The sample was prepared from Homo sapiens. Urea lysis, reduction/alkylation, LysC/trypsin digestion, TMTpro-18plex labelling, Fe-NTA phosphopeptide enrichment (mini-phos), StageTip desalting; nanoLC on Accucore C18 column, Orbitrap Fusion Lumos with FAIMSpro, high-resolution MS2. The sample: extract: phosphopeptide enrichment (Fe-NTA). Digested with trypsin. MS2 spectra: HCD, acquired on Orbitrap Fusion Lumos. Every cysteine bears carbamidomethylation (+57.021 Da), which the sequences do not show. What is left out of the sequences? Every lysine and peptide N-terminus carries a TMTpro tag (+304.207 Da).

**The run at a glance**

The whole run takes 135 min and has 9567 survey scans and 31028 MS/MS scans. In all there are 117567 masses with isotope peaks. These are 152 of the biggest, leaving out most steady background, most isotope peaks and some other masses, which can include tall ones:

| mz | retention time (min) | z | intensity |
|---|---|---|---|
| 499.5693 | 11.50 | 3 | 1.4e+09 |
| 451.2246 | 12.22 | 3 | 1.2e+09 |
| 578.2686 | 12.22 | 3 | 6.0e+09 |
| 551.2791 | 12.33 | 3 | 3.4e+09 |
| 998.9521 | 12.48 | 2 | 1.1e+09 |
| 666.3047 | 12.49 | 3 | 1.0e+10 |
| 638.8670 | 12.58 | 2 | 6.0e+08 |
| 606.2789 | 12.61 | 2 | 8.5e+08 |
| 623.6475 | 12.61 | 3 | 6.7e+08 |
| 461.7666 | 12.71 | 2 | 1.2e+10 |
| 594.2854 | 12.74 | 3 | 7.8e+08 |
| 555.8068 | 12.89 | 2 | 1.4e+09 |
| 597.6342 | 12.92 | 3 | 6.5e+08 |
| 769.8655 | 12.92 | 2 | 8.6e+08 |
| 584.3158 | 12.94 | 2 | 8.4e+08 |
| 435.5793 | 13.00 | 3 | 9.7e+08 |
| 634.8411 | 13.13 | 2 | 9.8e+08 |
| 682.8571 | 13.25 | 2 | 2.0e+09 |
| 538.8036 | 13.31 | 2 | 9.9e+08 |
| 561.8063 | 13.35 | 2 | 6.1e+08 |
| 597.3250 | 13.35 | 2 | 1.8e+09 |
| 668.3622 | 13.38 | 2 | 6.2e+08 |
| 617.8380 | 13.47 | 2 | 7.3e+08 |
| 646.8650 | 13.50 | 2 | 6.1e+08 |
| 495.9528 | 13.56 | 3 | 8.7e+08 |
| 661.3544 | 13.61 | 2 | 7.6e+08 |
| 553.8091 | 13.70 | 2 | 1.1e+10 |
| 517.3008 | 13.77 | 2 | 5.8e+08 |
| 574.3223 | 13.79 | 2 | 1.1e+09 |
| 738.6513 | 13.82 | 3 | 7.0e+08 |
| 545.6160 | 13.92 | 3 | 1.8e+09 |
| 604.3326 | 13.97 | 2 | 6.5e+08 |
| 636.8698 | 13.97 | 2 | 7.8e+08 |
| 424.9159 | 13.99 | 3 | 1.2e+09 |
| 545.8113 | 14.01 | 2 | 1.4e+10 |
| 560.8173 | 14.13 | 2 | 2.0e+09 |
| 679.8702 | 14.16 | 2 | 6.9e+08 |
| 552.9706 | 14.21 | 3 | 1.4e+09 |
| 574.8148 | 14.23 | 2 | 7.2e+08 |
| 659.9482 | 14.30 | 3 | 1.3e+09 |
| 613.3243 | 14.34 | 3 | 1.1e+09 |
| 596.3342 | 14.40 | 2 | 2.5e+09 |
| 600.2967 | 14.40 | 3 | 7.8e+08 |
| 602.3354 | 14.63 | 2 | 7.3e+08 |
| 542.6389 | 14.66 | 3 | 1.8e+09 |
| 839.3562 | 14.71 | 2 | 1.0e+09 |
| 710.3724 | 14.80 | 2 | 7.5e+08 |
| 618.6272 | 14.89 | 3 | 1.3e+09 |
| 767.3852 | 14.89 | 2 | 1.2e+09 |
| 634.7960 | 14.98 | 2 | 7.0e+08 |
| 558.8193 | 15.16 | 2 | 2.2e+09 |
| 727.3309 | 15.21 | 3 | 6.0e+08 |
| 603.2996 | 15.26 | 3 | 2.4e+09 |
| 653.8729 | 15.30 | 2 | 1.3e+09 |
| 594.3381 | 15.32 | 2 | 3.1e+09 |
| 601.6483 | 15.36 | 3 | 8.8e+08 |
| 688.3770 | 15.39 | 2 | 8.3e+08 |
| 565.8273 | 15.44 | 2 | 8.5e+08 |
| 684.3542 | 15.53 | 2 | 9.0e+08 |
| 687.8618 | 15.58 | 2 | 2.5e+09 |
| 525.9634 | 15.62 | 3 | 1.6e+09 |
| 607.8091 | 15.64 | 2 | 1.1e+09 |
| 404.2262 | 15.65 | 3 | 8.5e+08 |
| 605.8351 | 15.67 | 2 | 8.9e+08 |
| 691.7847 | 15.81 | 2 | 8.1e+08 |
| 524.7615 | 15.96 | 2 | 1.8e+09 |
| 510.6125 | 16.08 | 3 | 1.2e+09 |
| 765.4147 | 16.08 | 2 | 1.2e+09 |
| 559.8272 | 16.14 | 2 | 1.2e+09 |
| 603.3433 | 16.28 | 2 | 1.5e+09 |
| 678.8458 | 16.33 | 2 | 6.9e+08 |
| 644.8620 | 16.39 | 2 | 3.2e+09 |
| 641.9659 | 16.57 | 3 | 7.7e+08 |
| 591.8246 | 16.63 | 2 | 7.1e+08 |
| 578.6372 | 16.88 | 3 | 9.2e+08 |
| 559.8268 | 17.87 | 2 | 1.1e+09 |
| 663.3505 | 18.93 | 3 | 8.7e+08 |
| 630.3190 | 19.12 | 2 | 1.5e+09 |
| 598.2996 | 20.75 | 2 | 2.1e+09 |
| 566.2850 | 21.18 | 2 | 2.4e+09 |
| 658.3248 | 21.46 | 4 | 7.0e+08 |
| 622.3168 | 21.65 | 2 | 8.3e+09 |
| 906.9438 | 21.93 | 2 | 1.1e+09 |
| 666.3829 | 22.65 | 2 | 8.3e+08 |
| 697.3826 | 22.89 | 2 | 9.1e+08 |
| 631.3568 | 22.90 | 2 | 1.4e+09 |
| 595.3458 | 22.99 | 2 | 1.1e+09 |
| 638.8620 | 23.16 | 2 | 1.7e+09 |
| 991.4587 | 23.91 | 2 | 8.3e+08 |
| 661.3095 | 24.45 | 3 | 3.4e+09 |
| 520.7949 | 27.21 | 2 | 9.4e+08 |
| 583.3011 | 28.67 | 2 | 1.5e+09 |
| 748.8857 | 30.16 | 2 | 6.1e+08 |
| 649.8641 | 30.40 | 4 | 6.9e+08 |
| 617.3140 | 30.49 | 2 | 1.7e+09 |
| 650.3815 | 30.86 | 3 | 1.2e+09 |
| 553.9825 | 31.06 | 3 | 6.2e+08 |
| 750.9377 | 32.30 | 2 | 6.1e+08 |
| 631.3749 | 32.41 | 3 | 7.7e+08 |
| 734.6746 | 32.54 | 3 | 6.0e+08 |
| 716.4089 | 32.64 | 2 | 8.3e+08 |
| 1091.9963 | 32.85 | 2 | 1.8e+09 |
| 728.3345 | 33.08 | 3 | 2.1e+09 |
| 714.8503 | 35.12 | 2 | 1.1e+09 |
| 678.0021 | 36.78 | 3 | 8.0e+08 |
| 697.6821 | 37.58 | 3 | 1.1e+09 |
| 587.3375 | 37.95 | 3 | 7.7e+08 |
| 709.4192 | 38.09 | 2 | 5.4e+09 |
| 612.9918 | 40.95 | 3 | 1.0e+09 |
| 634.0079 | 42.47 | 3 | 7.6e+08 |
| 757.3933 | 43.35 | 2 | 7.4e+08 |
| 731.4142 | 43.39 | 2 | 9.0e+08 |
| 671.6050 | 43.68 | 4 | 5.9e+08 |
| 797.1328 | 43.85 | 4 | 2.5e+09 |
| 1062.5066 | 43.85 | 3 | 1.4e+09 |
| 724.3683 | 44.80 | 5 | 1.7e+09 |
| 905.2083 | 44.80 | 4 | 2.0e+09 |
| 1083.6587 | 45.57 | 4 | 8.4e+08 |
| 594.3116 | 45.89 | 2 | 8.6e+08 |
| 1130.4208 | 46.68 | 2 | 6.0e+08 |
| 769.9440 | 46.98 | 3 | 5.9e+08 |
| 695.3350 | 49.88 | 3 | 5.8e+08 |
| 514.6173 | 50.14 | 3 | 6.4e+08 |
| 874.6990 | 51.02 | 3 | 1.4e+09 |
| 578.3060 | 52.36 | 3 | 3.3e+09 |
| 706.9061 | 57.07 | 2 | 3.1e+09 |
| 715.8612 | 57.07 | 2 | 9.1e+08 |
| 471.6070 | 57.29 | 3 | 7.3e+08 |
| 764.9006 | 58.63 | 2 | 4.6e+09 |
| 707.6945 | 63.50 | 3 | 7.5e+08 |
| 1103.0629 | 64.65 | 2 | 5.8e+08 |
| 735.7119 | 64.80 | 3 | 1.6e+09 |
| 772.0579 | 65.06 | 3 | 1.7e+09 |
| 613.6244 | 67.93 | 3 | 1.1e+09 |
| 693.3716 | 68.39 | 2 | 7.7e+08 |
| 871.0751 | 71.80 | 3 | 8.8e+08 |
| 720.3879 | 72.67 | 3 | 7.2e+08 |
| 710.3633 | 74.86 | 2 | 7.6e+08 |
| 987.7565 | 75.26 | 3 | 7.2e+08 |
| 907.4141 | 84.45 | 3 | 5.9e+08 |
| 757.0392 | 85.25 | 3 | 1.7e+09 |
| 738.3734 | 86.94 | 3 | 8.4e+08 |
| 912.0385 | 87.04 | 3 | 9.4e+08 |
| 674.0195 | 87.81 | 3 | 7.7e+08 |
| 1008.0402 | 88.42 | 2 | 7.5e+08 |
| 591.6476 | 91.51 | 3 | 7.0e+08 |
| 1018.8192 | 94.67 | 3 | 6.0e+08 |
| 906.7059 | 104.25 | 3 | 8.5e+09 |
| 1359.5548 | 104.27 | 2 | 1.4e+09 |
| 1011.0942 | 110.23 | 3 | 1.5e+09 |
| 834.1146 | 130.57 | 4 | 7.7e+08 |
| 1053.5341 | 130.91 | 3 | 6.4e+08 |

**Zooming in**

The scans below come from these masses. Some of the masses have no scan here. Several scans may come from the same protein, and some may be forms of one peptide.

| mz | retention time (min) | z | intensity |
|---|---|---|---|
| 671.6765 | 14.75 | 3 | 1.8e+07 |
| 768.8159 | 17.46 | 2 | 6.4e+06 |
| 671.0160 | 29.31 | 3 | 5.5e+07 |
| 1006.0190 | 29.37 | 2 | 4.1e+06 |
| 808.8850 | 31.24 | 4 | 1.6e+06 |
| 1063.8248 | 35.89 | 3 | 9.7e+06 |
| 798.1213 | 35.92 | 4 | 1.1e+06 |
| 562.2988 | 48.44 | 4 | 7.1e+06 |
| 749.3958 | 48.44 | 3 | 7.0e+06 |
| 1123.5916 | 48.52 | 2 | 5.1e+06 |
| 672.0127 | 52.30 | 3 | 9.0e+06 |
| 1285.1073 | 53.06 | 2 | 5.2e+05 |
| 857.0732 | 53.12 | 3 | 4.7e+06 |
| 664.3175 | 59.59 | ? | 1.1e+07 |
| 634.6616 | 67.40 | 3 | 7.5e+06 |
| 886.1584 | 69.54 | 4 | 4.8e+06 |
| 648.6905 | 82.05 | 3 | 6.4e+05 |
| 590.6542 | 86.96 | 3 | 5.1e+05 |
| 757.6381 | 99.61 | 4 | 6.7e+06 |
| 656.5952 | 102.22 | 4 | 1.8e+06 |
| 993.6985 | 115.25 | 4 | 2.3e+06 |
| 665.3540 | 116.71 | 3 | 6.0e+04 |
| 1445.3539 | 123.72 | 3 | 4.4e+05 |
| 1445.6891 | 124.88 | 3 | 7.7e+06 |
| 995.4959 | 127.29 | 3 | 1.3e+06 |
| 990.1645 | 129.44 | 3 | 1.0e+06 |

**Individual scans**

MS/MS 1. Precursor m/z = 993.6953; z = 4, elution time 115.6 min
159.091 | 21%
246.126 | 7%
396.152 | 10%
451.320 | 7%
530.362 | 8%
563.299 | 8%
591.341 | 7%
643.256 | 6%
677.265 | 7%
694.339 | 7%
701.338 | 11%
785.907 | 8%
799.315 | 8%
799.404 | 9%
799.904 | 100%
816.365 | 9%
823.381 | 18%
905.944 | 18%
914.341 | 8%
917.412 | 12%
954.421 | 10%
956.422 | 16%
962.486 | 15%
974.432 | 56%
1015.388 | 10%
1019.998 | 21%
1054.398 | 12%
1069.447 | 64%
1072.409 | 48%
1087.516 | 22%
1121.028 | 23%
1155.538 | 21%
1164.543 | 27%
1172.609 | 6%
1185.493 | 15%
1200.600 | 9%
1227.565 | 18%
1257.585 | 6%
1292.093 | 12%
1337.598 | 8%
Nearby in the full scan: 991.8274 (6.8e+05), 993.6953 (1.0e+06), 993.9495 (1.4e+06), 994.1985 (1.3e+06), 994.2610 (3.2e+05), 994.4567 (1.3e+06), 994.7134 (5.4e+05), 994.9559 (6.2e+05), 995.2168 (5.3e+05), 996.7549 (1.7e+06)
Fragment ions: y(3) at 396.152, y(6) at 799.315, y(7) at 914.341, y(8) at 1015.388, y(9) at 1072.409, y(10) at 1185.493, b(2) at 563.299, b(3) at 694.339, b(4) at 823.381, b(5) at 954.421, b(6) at 1069.447, b(8)++ at 799.904, b(10)++ at 905.944, b(11)++ at 962.486, b(12)++ at 1019.998, b(14)++ at 1121.028, b(15)++ at 1164.543, b(16)++ at 1257.585, b(17)++ at 1337.598, y(6)-H3PO4 at 701.338, y(7)-H3PO4 at 816.365, y(8)-H3PO4 at 917.412, y(9)-H3PO4 at 974.432, y(9)-H2O at 1054.398, y(10)-H3PO4 at 1087.516, y(11)-H3PO4 at 1200.600, b(15)-H2O++ at 1155.538, PK internal at 530.362, PDLDSD internal at 643.256, imm. W at 159.091
Best candidate: EEMEMDPKPDLDSDSWCLLGTDSCRPS(ph)L
Assignment confidence: 0.80
Close rivals: EEMEMDPKPDLDSDSWCLLGTDS(ph)CRPSL [0.20]

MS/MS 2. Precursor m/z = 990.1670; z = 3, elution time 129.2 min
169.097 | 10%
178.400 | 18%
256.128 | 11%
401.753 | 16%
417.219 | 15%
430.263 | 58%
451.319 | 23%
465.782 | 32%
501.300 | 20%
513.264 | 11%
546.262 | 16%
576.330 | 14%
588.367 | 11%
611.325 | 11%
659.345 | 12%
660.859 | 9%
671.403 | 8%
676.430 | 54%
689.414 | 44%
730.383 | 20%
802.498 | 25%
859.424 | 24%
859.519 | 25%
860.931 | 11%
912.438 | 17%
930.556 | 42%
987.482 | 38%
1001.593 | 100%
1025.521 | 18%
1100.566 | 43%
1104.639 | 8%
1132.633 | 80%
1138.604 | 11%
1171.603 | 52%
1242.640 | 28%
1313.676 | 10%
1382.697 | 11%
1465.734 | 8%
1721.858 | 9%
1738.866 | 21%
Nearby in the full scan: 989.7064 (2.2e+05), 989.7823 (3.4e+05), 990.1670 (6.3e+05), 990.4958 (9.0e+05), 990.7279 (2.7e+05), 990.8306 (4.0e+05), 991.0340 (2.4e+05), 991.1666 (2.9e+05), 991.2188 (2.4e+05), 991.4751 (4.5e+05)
Fragment ions: y(4) at 417.219, y(5) at 546.262, y(6) at 659.345, y(7) at 730.383, y(8) at 859.424, y(9) at 987.482, y(10) at 1100.566, y(11) at 1171.603, y(12) at 1242.640, y(13) at 1313.676, b(3) at 576.330, b(4) at 689.414, b(5) at 802.498, b(6) at 859.519, b(7) at 930.556, b(8) at 1001.593, b(9) at 1132.633, y(14)-H3PO4 at 1382.697, y(18)-H3PO4 at 1738.866, b(4)-H2O at 671.403, a(9) at 1104.639, PA internal at 169.097, PAS internal at 256.128
Best candidate: PSSLLGAAMPASTS(ph)AAALQEALENAGR
Assignment confidence: 0.65
Close rivals: PSSLLGAAMPAS(ph)TSAAALQEALENAGR [0.25]; PSSLLGAAMPAST(ph)SAAALQEALENAGR [0.10]

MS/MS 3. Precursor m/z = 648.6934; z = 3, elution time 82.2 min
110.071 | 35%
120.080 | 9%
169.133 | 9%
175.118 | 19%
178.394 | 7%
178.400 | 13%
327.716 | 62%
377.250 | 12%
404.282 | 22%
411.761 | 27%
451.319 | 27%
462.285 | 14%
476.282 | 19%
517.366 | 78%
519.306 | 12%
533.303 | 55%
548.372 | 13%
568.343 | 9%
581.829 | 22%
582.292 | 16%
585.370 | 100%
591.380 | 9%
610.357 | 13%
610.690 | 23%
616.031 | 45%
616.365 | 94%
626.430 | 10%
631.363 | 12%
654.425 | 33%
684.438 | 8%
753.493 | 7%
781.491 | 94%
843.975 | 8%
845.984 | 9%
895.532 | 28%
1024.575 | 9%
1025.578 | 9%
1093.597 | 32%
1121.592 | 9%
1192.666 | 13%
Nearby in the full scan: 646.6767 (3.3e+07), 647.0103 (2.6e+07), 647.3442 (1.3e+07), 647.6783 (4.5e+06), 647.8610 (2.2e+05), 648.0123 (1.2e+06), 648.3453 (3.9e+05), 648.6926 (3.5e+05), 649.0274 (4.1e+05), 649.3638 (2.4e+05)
Fragment ions: y(1) at 175.118, y(5) at 585.370, y(6) at 684.438, y(7) at 781.491, y(8) at 895.532, y(9) at 1024.575, b(1) at 404.282, b(2) at 517.366, b(3) at 654.425, b(3)++ at 327.716, b(4) at 753.493, b(4)++ at 377.250, b(7)++ at 582.292, y(5)-NH3 at 568.343, y(10)-H3PO4 at 1093.597, y(11)-H3PO4 at 1192.666, b(5)-H3PO4++ at 411.761, b(6)-H3PO4++ at 476.282, b(7)-H3PO4++ at 533.303, b(8)-H3PO4++ at 581.829, b(9)-H3PO4++ at 631.363, a(3) at 626.430, prec-H3PO4+++ at 616.031, imm. H at 110.071, prec-H3PO4+++ isotope at 616.365, y(9) isotope at 1025.578
Best candidate: VLHVS(ph)ENPVPLTVR
Assignment confidence: 0.99

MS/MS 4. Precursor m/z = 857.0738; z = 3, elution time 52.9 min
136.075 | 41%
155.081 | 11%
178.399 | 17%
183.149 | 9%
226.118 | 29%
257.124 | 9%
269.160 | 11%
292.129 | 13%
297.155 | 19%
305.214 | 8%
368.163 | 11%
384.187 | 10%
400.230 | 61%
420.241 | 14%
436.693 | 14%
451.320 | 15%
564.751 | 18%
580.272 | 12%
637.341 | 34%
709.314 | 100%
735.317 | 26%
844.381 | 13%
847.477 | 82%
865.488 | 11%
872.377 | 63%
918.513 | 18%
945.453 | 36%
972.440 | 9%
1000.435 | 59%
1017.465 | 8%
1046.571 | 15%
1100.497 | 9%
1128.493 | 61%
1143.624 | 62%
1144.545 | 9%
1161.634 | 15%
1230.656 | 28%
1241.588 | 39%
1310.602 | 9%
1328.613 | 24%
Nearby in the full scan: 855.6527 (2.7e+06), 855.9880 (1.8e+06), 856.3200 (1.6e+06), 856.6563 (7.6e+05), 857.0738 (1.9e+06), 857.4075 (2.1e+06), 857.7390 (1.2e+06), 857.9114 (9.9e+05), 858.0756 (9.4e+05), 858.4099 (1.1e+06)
Fragment ions: y(4) at 400.230, y(7) at 735.317, y(7)++ at 368.163, y(9) at 945.453, y(12) at 1144.545, b(1) at 420.241, b(2) at 580.272, b(3) at 709.314, b(4) at 872.377, b(5) at 1000.435, b(6) at 1128.493, b(7) at 1241.588, b(8) at 1328.613, y(7)-H3PO4 at 637.341, y(9)-H3PO4 at 847.477, y(10)-H3PO4 at 918.513, y(12)-H3PO4 at 1046.571, y(13)-H3PO4 at 1143.624, y(14)-H3PO4 at 1230.656, b(8)-H2O at 1310.602, a(4) at 844.381, a(5) at 972.440, a(6) at 1100.497, PG internal at 155.081, PGA internal at 226.118, QQ internal at 257.124, YQ internal at 292.129, PGAA internal at 297.155, imm. Y at 136.075, cleaved tag at 305.214
Best candidate: DCEYQQISPGAAPLPAS(ph)PGAR
Assignment confidence: 0.99

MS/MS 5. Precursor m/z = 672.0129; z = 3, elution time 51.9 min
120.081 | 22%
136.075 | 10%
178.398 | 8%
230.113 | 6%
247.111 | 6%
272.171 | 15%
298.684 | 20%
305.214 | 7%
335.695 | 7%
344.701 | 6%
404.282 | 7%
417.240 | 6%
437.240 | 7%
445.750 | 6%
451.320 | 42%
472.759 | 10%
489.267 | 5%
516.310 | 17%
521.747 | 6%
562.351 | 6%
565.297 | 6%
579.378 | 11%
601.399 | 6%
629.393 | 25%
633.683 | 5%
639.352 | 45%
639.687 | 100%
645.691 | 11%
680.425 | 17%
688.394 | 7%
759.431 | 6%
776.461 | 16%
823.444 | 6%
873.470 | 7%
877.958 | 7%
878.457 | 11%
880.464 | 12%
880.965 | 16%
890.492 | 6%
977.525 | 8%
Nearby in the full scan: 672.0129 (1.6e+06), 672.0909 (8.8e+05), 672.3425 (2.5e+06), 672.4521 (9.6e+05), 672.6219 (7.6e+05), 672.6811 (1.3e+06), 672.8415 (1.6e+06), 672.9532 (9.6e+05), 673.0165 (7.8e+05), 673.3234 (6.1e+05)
Fragment ions: y(2) at 272.171, y(5)++ at 298.684, b(2) at 516.310, b(3) at 629.393, b(4) at 776.461, y(8)-H3PO4++ at 417.240, y(9)-H3PO4 at 890.492, y(9)-H3PO4++ at 445.750, y(10)-H3PO4 at 977.525, y(10)-H3PO4++ at 489.267, b(4)-NH3 at 759.431, a(3) at 601.399, prec-H3PO4+++ at 639.352, imm. F at 120.081, imm. Y at 136.075, cleaved tag at 305.214, prec-H3PO4+++ isotope at 639.687
Best candidate: PNIFYSGPAS(ph)PARPR
Assignment confidence: 0.98

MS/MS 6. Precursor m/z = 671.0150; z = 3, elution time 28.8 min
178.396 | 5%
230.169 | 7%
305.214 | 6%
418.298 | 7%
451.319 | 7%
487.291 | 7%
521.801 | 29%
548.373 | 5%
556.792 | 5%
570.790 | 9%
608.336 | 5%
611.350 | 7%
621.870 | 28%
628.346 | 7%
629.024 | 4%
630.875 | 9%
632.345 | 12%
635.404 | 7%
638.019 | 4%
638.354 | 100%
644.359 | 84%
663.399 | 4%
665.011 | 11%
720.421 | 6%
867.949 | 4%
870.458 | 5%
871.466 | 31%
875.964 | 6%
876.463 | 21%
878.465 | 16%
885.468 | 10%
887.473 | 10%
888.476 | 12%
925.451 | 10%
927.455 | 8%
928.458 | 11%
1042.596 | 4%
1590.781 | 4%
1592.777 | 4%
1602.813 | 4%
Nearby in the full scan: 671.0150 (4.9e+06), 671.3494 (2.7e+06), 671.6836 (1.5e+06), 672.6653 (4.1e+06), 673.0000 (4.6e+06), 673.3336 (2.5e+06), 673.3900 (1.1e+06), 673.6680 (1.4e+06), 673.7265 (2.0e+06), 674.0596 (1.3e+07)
Fragment ions: y(1) at 451.319, y(2) at 611.350, y(4) at 871.466, b(1) at 418.298, b(4) at 663.399, b(5) at 720.421, b(7)++ at 487.291, b(8)++ at 570.790, b(8)-H3PO4 at 1042.596, b(8)-H3PO4++ at 521.801, a(4) at 635.404, prec-H3PO4+++ at 638.354, prec-H2O+++ at 665.011, cleaved tag at 305.214
Best candidate: LSSAGPRS(ph)PYCK
Assignment confidence: 0.99

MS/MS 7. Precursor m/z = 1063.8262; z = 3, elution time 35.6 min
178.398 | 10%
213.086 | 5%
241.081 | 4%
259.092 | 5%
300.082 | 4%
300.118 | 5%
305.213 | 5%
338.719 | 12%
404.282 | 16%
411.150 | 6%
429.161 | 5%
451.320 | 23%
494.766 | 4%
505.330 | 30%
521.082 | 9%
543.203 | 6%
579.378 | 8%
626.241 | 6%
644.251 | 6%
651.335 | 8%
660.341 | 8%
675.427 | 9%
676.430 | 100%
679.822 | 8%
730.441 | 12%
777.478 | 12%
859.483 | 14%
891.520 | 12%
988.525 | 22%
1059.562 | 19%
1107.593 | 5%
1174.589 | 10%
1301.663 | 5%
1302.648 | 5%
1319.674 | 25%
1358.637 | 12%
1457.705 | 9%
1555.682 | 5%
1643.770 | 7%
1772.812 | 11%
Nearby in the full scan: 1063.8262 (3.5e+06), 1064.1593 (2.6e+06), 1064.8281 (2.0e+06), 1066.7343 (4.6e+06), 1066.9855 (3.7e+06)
Fragment ions: y(1) at 451.320, y(2) at 579.378, y(3) at 676.430, y(3)++ at 338.719, y(4) at 777.478, y(5) at 891.520, y(7) at 1107.593, y(9) at 1319.674, y(9)++ at 660.341, b(1) at 404.282, b(2) at 505.330, b(4) at 730.441, b(5) at 859.483, b(6) at 988.525, b(7) at 1059.562, b(8) at 1174.589, b(11) at 1555.682, y(9)-H2O at 1301.663, y(9)-NH3 at 1302.648, y(9)-H2O++ at 651.335, b(10)-H3PO4 at 1358.637, b(11)-H3PO4 at 1457.705, b(13)-H3PO4 at 1643.770, b(14)-H3PO4 at 1772.812, PD internal at 213.086, EE-H2O internal at 241.081, EE internal at 259.092, PDS internal at 300.118, EPDS internal at 429.161, PDSEN internal at 543.203, PDSENT internal at 644.251, cleaved tag at 305.213
Best candidate: VTPQEEADS(ph)DVGEEPDSENTPQK
Assignment confidence: 0.99

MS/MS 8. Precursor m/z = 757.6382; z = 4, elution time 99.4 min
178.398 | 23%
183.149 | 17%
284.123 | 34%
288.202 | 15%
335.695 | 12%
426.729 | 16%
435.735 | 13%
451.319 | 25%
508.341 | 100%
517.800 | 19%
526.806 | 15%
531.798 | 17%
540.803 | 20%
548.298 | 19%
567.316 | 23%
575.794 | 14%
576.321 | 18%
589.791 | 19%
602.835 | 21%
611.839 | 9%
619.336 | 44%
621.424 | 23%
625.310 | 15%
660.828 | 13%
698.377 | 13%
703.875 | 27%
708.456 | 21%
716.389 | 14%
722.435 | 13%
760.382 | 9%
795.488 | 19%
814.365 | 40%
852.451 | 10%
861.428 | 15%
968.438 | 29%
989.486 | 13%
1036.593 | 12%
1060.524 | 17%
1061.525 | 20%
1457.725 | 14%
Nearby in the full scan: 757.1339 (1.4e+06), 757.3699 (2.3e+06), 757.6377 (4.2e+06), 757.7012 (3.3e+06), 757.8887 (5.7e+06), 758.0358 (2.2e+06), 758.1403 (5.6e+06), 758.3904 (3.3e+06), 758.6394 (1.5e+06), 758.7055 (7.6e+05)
Fragment ions: y(1) at 451.319, y(2) at 508.341, y(3) at 621.424, y(4) at 708.456, y(5) at 795.488, y(8) at 1036.593, y(12)++ at 703.875, b(5) at 814.365, b(7) at 968.438, y(13)-H2O++ at 760.382, b(4)-H3PO4 at 619.336, b(5)-H3PO4 at 716.389
Best candidate: GSS(ph)TPPGPIAALGMPDTGPGSSSLGK
Assignment confidence: 0.40
Close rivals: GSST(ph)PPGPIAALGMPDTGPGSSSLGK [0.30]; GS(ph)STPPGPIAALGMPDTGPGSSSLGK [0.15]

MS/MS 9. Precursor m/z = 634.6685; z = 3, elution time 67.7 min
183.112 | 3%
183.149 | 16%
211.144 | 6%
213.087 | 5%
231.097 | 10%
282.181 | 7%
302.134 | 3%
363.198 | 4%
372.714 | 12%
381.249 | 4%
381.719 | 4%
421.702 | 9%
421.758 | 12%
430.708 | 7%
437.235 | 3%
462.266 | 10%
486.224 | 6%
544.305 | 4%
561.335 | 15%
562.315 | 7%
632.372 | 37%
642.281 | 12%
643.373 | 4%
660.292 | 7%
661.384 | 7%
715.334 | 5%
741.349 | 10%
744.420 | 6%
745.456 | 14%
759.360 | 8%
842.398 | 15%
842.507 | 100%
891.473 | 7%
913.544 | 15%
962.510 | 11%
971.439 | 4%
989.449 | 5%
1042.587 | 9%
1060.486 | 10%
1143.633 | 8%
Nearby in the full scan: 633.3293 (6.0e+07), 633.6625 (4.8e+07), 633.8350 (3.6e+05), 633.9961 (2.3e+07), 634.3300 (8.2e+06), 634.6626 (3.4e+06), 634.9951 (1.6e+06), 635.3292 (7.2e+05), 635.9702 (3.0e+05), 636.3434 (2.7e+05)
Fragment ions: y(3) at 363.198, y(4) at 462.266, y(5) at 561.335, y(6) at 632.372, y(7) at 745.456, y(8) at 842.507, y(8)++ at 421.758, y(9) at 913.544, y(10) at 1042.587, y(11) at 1143.633, b(3) at 660.292, b(4) at 759.360, b(6) at 989.449, b(7) at 1060.486, y(5)-NH3 at 544.305, b(3)-H3PO4 at 562.315, b(3)-H2O at 642.281, b(4)-H3PO4 at 661.384, b(4)-H2O at 741.349, b(5)-H2O at 842.398, b(6)-H3PO4 at 891.473, b(6)-H2O at 971.439, b(7)-H3PO4 at 962.510, PI-CO internal at 183.149, PI internal at 211.144, TE-H2O internal at 213.087, TE internal at 231.097, API internal at 282.181, TEA internal at 302.134, PIAV internal at 381.249
Best candidate: S(ph)STVTEAPIAVVTSR
Assignment confidence: 0.60
Close rivals: SS(ph)TVTEAPIAVVTSR [0.35]

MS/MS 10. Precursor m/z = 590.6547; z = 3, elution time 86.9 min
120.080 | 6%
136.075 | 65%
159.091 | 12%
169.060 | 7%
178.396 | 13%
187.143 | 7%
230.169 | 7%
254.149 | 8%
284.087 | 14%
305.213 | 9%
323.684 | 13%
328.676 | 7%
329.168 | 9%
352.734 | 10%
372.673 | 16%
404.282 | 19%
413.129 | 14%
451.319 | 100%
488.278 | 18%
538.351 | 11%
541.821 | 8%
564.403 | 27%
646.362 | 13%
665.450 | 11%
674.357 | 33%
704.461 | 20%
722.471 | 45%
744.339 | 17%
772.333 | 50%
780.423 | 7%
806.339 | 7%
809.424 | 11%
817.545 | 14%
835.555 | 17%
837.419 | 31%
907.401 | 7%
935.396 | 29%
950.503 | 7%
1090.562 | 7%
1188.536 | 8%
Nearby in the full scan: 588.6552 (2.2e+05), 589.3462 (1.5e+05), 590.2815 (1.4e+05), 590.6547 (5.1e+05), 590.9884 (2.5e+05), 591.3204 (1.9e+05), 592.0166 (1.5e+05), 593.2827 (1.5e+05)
Fragment ions: y(1) at 451.319, y(2) at 564.403, y(3) at 665.450, y(4) at 722.471, y(5) at 835.555, b(3) at 772.333, b(4) at 935.396, y(4)-H2O at 704.461, y(4)-H2O++ at 352.734, y(5)-H2O at 817.545, b(2)-H3PO4 at 488.278, b(3)-H3PO4 at 674.357, b(4)-H3PO4 at 837.419, b(5)-H3PO4 at 950.503, b(7)-H2O at 1188.536, a(3) at 744.339, a(4) at 907.401, imm. Y at 136.075, imm. W at 159.091, cleaved tag at 305.213
Best candidate: S(ph)NWYLGTIK
Assignment confidence: 0.99

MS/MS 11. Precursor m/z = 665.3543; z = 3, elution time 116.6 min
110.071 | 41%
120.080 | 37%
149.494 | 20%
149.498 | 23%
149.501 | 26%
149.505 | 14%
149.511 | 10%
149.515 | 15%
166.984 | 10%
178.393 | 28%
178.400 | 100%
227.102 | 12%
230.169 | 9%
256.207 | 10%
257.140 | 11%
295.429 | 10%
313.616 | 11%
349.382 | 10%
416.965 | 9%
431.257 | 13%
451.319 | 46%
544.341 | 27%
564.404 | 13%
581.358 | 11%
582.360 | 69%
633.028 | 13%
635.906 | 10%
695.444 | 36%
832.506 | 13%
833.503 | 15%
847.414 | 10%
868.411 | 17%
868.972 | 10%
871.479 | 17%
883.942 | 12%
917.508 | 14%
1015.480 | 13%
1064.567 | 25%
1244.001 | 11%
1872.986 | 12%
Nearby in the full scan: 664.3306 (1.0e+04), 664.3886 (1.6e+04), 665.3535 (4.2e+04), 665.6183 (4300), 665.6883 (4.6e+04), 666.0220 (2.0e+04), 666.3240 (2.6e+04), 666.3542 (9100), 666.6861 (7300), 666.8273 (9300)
Fragment ions: y(1) at 451.319, y(2) at 582.360, y(3) at 695.444, y(4) at 832.506, b(5) at 868.411, b(6) at 1015.480, b(2)-H3PO4 at 431.257, b(3)-H3PO4 at 544.341, b(6)-H3PO4 at 917.508, b(7)-H3PO4 at 1064.567, PE internal at 227.102, imm. H at 110.071, imm. F at 120.080
Best candidate: GS(ph)IPEFFHIMK
Assignment confidence: 0.99

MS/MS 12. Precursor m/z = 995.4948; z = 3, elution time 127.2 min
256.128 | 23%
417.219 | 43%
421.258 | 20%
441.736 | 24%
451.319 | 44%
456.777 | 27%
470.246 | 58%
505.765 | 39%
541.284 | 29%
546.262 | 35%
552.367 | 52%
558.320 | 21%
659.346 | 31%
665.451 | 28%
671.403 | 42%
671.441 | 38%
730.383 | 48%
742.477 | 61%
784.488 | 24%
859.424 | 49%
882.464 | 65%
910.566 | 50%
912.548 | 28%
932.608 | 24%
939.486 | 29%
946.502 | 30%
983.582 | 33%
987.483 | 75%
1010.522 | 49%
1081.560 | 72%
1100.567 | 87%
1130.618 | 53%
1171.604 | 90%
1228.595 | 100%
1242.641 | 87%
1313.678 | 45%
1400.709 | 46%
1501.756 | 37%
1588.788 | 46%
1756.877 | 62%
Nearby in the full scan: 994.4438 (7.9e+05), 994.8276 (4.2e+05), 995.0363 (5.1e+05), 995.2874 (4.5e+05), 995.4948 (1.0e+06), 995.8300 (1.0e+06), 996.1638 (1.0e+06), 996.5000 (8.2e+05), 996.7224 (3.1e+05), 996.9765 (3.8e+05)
Fragment ions: y(4) at 417.219, y(5) at 546.262, y(6) at 659.346, y(7) at 730.383, y(8) at 859.424, y(9) at 987.483, y(10) at 1100.567, y(11) at 1171.604, y(12) at 1242.641, y(13) at 1313.678, y(14) at 1400.709, y(15) at 1501.756, y(16) at 1588.788, y(18) at 1756.877, b(5) at 882.464, b(6) at 939.486, b(7) at 1010.522, b(8) at 1081.560, b(9) at 1228.595, b(3)-H3PO4 at 558.320, b(4)-H3PO4 at 671.403, b(5)-H3PO4 at 784.488, b(7)-H3PO4 at 912.548, b(8)-H3PO4 at 983.582, b(9)-H3PO4 at 1130.618, PAS internal at 256.128
Best candidate: PSS(ph)LLGAAM(ox)PASTSAAALQEALENAGR
Assignment confidence: 0.60
Close rivals: PS(ph)SLLGAAM(ox)PASTSAAALQEALENAGR [0.35]

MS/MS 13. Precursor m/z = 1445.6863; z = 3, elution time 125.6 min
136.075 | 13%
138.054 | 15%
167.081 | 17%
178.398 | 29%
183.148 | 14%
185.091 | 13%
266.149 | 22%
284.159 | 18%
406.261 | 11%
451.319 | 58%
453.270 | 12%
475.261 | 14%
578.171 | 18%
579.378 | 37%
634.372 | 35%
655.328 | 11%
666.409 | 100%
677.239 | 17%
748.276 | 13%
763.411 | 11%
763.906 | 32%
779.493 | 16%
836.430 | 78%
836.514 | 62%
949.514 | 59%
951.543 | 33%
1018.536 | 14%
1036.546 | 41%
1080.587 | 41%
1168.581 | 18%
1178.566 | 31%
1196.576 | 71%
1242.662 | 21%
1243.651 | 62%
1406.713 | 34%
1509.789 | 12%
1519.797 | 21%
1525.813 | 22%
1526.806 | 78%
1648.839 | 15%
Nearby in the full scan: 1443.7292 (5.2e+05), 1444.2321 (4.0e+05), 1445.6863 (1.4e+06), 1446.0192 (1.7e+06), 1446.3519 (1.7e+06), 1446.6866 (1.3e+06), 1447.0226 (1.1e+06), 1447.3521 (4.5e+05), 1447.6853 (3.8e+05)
Fragment ions: y(1) at 451.319, y(2) at 579.378, y(3) at 666.409, y(4) at 779.493, y(5) at 836.514, y(6) at 951.543, y(7) at 1080.587, y(8) at 1243.651, y(11) at 1526.806, y(11)++ at 763.906, b(1) at 406.261, b(3) at 634.372, b(5) at 836.430, b(6) at 949.514, b(7) at 1036.546, b(8) at 1196.576, b(10) at 1406.713, b(11) at 1519.797, b(12) at 1648.839, b(7)-H2O at 1018.536, b(8)-H2O at 1178.566, a(8) at 1168.581, PS-H2O internal at 167.081, PS internal at 185.091, VPS-H2O internal at 266.149, VPS internal at 284.159, PLLE internal at 453.270, PLLESD internal at 655.328, imm. Y at 136.075
Best candidate: TLDSDISCPLLESDLAY(ph)SDDDVPSVYEN(deam)GLSQK
Assignment confidence: 0.90

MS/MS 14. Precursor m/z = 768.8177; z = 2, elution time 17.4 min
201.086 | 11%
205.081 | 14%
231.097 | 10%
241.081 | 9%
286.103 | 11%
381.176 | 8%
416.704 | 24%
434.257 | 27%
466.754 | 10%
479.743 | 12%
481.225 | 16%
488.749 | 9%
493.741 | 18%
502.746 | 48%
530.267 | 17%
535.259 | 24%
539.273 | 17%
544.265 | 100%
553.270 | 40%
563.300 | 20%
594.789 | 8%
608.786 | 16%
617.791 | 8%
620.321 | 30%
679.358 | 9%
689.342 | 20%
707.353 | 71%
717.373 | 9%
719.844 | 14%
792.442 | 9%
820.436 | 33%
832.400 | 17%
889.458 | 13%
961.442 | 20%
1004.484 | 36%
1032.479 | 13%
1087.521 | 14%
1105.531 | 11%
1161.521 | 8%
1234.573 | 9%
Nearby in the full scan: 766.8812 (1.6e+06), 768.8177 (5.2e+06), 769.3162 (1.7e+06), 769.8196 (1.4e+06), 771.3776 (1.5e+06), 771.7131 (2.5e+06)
Fragment ions: y(2) at 205.081, b(1) at 434.257, b(2) at 563.300, b(3) at 620.321, b(4) at 707.353, b(5) at 820.436, b(4)-H2O at 689.342, b(6)-H3PO4 at 889.458, b(7)-H3PO4 at 1004.484, b(8)-H3PO4 at 1105.531, b(9)-H3PO4 at 1234.573, a(4) at 679.358, a(5) at 792.442
Best candidate: EEGSLS(ph)DTEAD
Assignment confidence: 0.99

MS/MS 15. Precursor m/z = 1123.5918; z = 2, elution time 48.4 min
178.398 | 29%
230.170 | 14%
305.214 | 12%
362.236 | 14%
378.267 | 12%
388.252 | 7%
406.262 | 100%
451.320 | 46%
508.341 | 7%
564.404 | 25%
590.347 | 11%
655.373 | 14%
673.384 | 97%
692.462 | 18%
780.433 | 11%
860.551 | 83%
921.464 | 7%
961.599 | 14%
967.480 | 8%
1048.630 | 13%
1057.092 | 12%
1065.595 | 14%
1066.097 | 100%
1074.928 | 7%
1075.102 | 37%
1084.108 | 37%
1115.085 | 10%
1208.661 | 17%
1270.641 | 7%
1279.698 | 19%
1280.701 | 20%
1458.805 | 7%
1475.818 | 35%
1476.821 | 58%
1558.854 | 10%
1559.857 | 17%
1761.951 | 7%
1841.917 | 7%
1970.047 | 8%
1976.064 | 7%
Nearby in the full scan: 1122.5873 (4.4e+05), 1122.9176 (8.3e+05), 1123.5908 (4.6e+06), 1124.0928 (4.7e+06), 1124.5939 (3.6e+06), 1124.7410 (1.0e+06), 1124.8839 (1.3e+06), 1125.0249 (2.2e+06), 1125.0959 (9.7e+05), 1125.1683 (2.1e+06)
Fragment ions: y(1) at 451.320, y(2) at 564.404, y(3) at 692.462, y(5) at 860.551, y(6) at 961.599, y(7) at 1048.630, y(8) at 1208.661, y(9) at 1279.698, y(11) at 1475.818, b(1) at 406.262, b(3) at 590.347, b(6) at 967.480, y(11)-NH3 at 1458.805, y(12)-H3PO4 at 1558.854, b(4)-H3PO4 at 673.384, a(1) at 378.267, prec-NH3++ at 1115.085, cleaved tag at 305.214, y(9) isotope at 1280.701, y(11) isotope at 1476.821, y(12)-H3PO4 isotope at 1559.857
Best candidate: TPST(ph)PVACSTPAQLK
Assignment confidence: 0.99

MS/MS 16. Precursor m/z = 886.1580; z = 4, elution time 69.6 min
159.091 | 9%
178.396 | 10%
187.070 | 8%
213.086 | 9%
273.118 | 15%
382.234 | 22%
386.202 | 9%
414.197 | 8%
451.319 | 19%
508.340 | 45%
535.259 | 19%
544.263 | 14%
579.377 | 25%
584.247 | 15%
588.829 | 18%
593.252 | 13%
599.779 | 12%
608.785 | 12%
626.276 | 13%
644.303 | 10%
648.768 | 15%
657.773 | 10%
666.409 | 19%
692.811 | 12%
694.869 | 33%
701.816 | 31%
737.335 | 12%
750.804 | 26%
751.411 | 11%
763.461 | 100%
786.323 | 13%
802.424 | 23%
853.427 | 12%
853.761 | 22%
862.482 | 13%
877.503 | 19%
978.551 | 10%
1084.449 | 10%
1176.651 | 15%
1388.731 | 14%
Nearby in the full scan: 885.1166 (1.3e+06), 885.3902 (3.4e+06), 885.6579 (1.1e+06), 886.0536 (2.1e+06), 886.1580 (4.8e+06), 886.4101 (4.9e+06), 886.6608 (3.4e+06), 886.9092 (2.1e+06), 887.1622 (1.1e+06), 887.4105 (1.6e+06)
Fragment ions: y(1) at 451.319, y(2) at 508.340, y(3) at 579.377, y(4) at 666.409, y(5) at 763.461, y(5)++ at 382.234, y(6) at 877.503, y(7) at 978.551, y(9) at 1176.651, y(9)++ at 588.829, y(11) at 1388.731, y(11)++ at 694.869, y(12)++ at 751.411, b(5)-H3PO4 at 802.424, b(7)-H3PO4 at 1084.449, EG internal at 187.070, PD internal at 213.086, SGQ internal at 273.118, SGQL internal at 386.202, PTTN internal at 414.197, PDPTTN internal at 626.276
Best candidate: EEGS(ph)LS(ph)DTEADAVSGQLPDPTTNPSAGK
Assignment confidence: 0.80
Close rivals: EEGS(ph)LSDT(ph)EADAVSGQLPDPTTNPSAGK [0.05]

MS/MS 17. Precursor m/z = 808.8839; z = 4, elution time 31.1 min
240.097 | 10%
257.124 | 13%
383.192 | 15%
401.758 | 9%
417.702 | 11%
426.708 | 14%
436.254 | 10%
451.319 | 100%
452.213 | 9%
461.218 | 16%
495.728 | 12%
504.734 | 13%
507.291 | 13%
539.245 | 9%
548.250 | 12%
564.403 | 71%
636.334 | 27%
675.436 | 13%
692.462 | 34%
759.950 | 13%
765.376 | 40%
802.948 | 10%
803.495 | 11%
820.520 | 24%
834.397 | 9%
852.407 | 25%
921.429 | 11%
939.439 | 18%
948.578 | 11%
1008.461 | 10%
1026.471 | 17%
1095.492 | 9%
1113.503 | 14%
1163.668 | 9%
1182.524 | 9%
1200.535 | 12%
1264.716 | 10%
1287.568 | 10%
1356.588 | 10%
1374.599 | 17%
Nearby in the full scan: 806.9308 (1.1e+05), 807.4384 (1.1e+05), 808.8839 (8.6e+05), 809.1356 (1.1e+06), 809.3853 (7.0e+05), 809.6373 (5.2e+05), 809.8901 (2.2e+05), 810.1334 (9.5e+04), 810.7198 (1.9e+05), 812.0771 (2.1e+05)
Fragment ions: y(1) at 451.319, y(2) at 564.403, y(3) at 692.462, y(4) at 820.520, y(5) at 948.578, y(7) at 1163.668, y(8) at 1264.716, y(12)++ at 802.948, b(1) at 436.254, b(2) at 507.291, b(3) at 636.334, b(4) at 765.376, b(5) at 852.407, b(6) at 939.439, b(7) at 1026.471, b(8) at 1113.503, b(9) at 1200.535, b(10) at 1287.568, b(11) at 1374.599, y(3)-NH3 at 675.436, y(4)-NH3 at 803.495, b(5)-H2O at 834.397, b(6)-H2O at 921.429, b(7)-H2O at 1008.461, b(8)-H2O at 1095.492, b(9)-H2O at 1182.524, b(11)-H2O at 1356.588, QQ internal at 257.124
Best candidate: MAEESSSSSSSSS(ph)PTAATSQQQQLK
Assignment confidence: 0.80
Close rivals: MAEESSSSSSSS(ph)SPTAATSQQQQLK [0.10]; MAEESSSSSSS(ph)SSPTAATSQQQQLK [0.05]

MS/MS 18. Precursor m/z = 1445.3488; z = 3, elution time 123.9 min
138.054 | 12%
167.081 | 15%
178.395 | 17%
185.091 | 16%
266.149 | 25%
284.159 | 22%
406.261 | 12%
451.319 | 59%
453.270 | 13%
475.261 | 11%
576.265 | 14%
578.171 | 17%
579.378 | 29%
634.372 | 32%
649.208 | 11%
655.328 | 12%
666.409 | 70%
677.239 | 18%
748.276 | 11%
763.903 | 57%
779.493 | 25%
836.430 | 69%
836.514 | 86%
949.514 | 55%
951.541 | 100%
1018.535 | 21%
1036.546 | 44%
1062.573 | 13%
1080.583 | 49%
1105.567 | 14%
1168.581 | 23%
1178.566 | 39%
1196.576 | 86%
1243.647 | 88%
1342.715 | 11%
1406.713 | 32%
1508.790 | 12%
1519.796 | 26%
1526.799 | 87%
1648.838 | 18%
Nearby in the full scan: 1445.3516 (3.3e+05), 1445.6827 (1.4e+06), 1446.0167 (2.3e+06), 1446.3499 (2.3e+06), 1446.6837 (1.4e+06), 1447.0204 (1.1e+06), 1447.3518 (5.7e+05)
Fragment ions: y(1) at 451.319, y(2) at 579.378, y(3) at 666.409, y(4) at 779.493, y(5) at 836.514, b(1) at 406.261, b(3) at 634.372, b(5) at 836.430, b(6) at 949.514, b(7) at 1036.546, b(8) at 1196.576, b(10) at 1406.713, b(11) at 1519.796, b(12) at 1648.838, y(7)-NH3 at 1062.573, y(11)-NH3 at 1508.790, b(7)-H2O at 1018.535, b(8)-H2O at 1178.566, a(8) at 1168.581, PS-H2O internal at 167.081, PS internal at 185.091, VPS-H2O internal at 266.149, VPS internal at 284.159, PLLE internal at 453.270, PSVYE internal at 576.265, PLLESD internal at 655.328
Best candidate: TLDSDISCPLLESDLAYS(ph)DDDVPSVYENGLSQK
Assignment confidence: 0.30
Close rivals: TLDSDISCPLLESDLAYSDDDVPS(ph)VYENGLSQK [0.30]; TLDSDISCPLLES(ph)DLAYSDDDVPSVYENGLSQK [0.20]; TLDSDISCPLLESDLAY(ph)SDDDVPSVYENGLSQK [0.05]

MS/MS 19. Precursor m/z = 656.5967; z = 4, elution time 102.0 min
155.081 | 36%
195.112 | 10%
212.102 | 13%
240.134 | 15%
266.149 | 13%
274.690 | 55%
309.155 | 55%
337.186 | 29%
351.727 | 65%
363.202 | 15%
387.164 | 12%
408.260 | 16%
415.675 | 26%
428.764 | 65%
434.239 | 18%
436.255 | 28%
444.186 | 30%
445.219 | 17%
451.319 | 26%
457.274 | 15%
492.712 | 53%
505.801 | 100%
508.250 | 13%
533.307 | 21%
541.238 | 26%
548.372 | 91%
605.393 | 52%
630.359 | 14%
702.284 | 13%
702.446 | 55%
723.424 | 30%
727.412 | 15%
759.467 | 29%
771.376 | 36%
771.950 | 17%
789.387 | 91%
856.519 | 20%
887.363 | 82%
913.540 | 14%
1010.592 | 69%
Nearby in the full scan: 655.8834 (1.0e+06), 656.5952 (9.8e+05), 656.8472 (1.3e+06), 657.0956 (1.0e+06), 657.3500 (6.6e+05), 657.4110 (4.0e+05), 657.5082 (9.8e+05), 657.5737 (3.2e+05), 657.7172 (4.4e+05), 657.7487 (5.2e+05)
Fragment ions: none made
Best candidate: not identified

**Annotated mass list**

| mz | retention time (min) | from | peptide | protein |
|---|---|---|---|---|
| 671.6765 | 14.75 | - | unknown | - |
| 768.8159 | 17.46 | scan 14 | EEGSLS(ph)DTEAD | LRRC47 |
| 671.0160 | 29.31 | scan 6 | LSSAGPRS(ph)PYCK | ATAD2 |
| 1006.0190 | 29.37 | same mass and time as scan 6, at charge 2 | LSSAGPRS(ph)PYCK | ATAD2 |
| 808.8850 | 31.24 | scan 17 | MAEESSSSSSSSS(ph)PTAATSQQQQLK (site uncertain) | CUL4B |
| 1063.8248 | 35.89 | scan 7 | VTPQEEADS(ph)DVGEEPDSENTPQK | FGD3 |
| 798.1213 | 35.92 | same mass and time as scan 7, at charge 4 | VTPQEEADS(ph)DVGEEPDSENTPQK | FGD3 |
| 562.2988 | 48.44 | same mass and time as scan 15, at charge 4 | TPST(ph)PVACSTPAQLK | ATAD2 |
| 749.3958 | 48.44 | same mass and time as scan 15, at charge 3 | TPST(ph)PVACSTPAQLK | ATAD2 |
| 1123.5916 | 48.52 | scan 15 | TPST(ph)PVACSTPAQLK | ATAD2 |
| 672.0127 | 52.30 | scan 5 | PNIFYSGPAS(ph)PARPR | ATAD2 |
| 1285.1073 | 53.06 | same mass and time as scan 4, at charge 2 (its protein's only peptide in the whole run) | DCEYQQISPGAAPLPAS(ph)PGAR | ZDHHC18 (rests on one peptide) |
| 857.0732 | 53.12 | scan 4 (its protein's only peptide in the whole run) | DCEYQQISPGAAPLPAS(ph)PGAR | ZDHHC18 (rests on one peptide) |
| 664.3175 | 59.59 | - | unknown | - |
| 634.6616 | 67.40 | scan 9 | S(ph)STVTEAPIAVVTSR (site uncertain) | NEK9 |
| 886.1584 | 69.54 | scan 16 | EEGS(ph)LS(ph)DTEADAVSGQLPDPTTNPSAGK (site uncertain) | LRRC47 |
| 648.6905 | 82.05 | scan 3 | VLHVS(ph)ENPVPLTVR | LRRC47 |
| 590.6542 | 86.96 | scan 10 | S(ph)NWYLGTIK | ATAD2 |
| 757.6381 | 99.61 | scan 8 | GSS(ph)TPPGPIAALGMPDTGPGSSSLGK (site uncertain) | FGD3 |
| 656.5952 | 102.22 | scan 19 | unknown | - |
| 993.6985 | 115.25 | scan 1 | EEMEMDPKPDLDSDSWCLLGTDSCRPS(ph)L (site uncertain) | NEK9 |
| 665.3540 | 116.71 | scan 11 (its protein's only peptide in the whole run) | GS(ph)IPEFFHIMK | AASDHPPT (rests on one peptide) |
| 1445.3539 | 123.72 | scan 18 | TLDSDISCPLLESDLAYS(ph)DDDVPSVYENGLSQK (site uncertain) | ATAD2 |
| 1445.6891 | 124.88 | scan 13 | TLDSDISCPLLESDLAY(ph)SDDDVPSVYEN(deam)GLSQK | ATAD2 |
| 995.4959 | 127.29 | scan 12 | PSS(ph)LLGAAM(ox)PASTSAAALQEALENAGR (site uncertain) | NUP155 |
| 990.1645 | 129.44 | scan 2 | PSSLLGAAMPASTS(ph)AAALQEALENAGR (site uncertain) | NUP155 |

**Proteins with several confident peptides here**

- Scans 1 and 9: 2 peptides of Serine/threonine-protein kinase Nek9 (NEK9, Q8TD19). These scans cover residues 331-345 and 952-979 of its 979 residues.
- Scans 3, 14 and 16: 3 peptides of Leucine-rich repeat-containing protein 47 (LRRC47, Q8N1G4). These scans cover residues 311-324 and 515-542 of its 583 residues.
- Scans 5, 6, 10, 13, 15 and 18: 5 peptides of ATPase family AAA domain-containing protein 2 (ATAD2, Q6PL18). These scans cover residues 318-332, 335-346, 734-766, 1149-1163 and 1170-1178 of its 1390 residues.
- Scans 7 and 8: 2 peptides of FYVE, RhoGEF and PH domain-containing protein 3 (FGD3, Q5JSP0). These scans cover residues 6-31 and 120-142 of its 725 residues.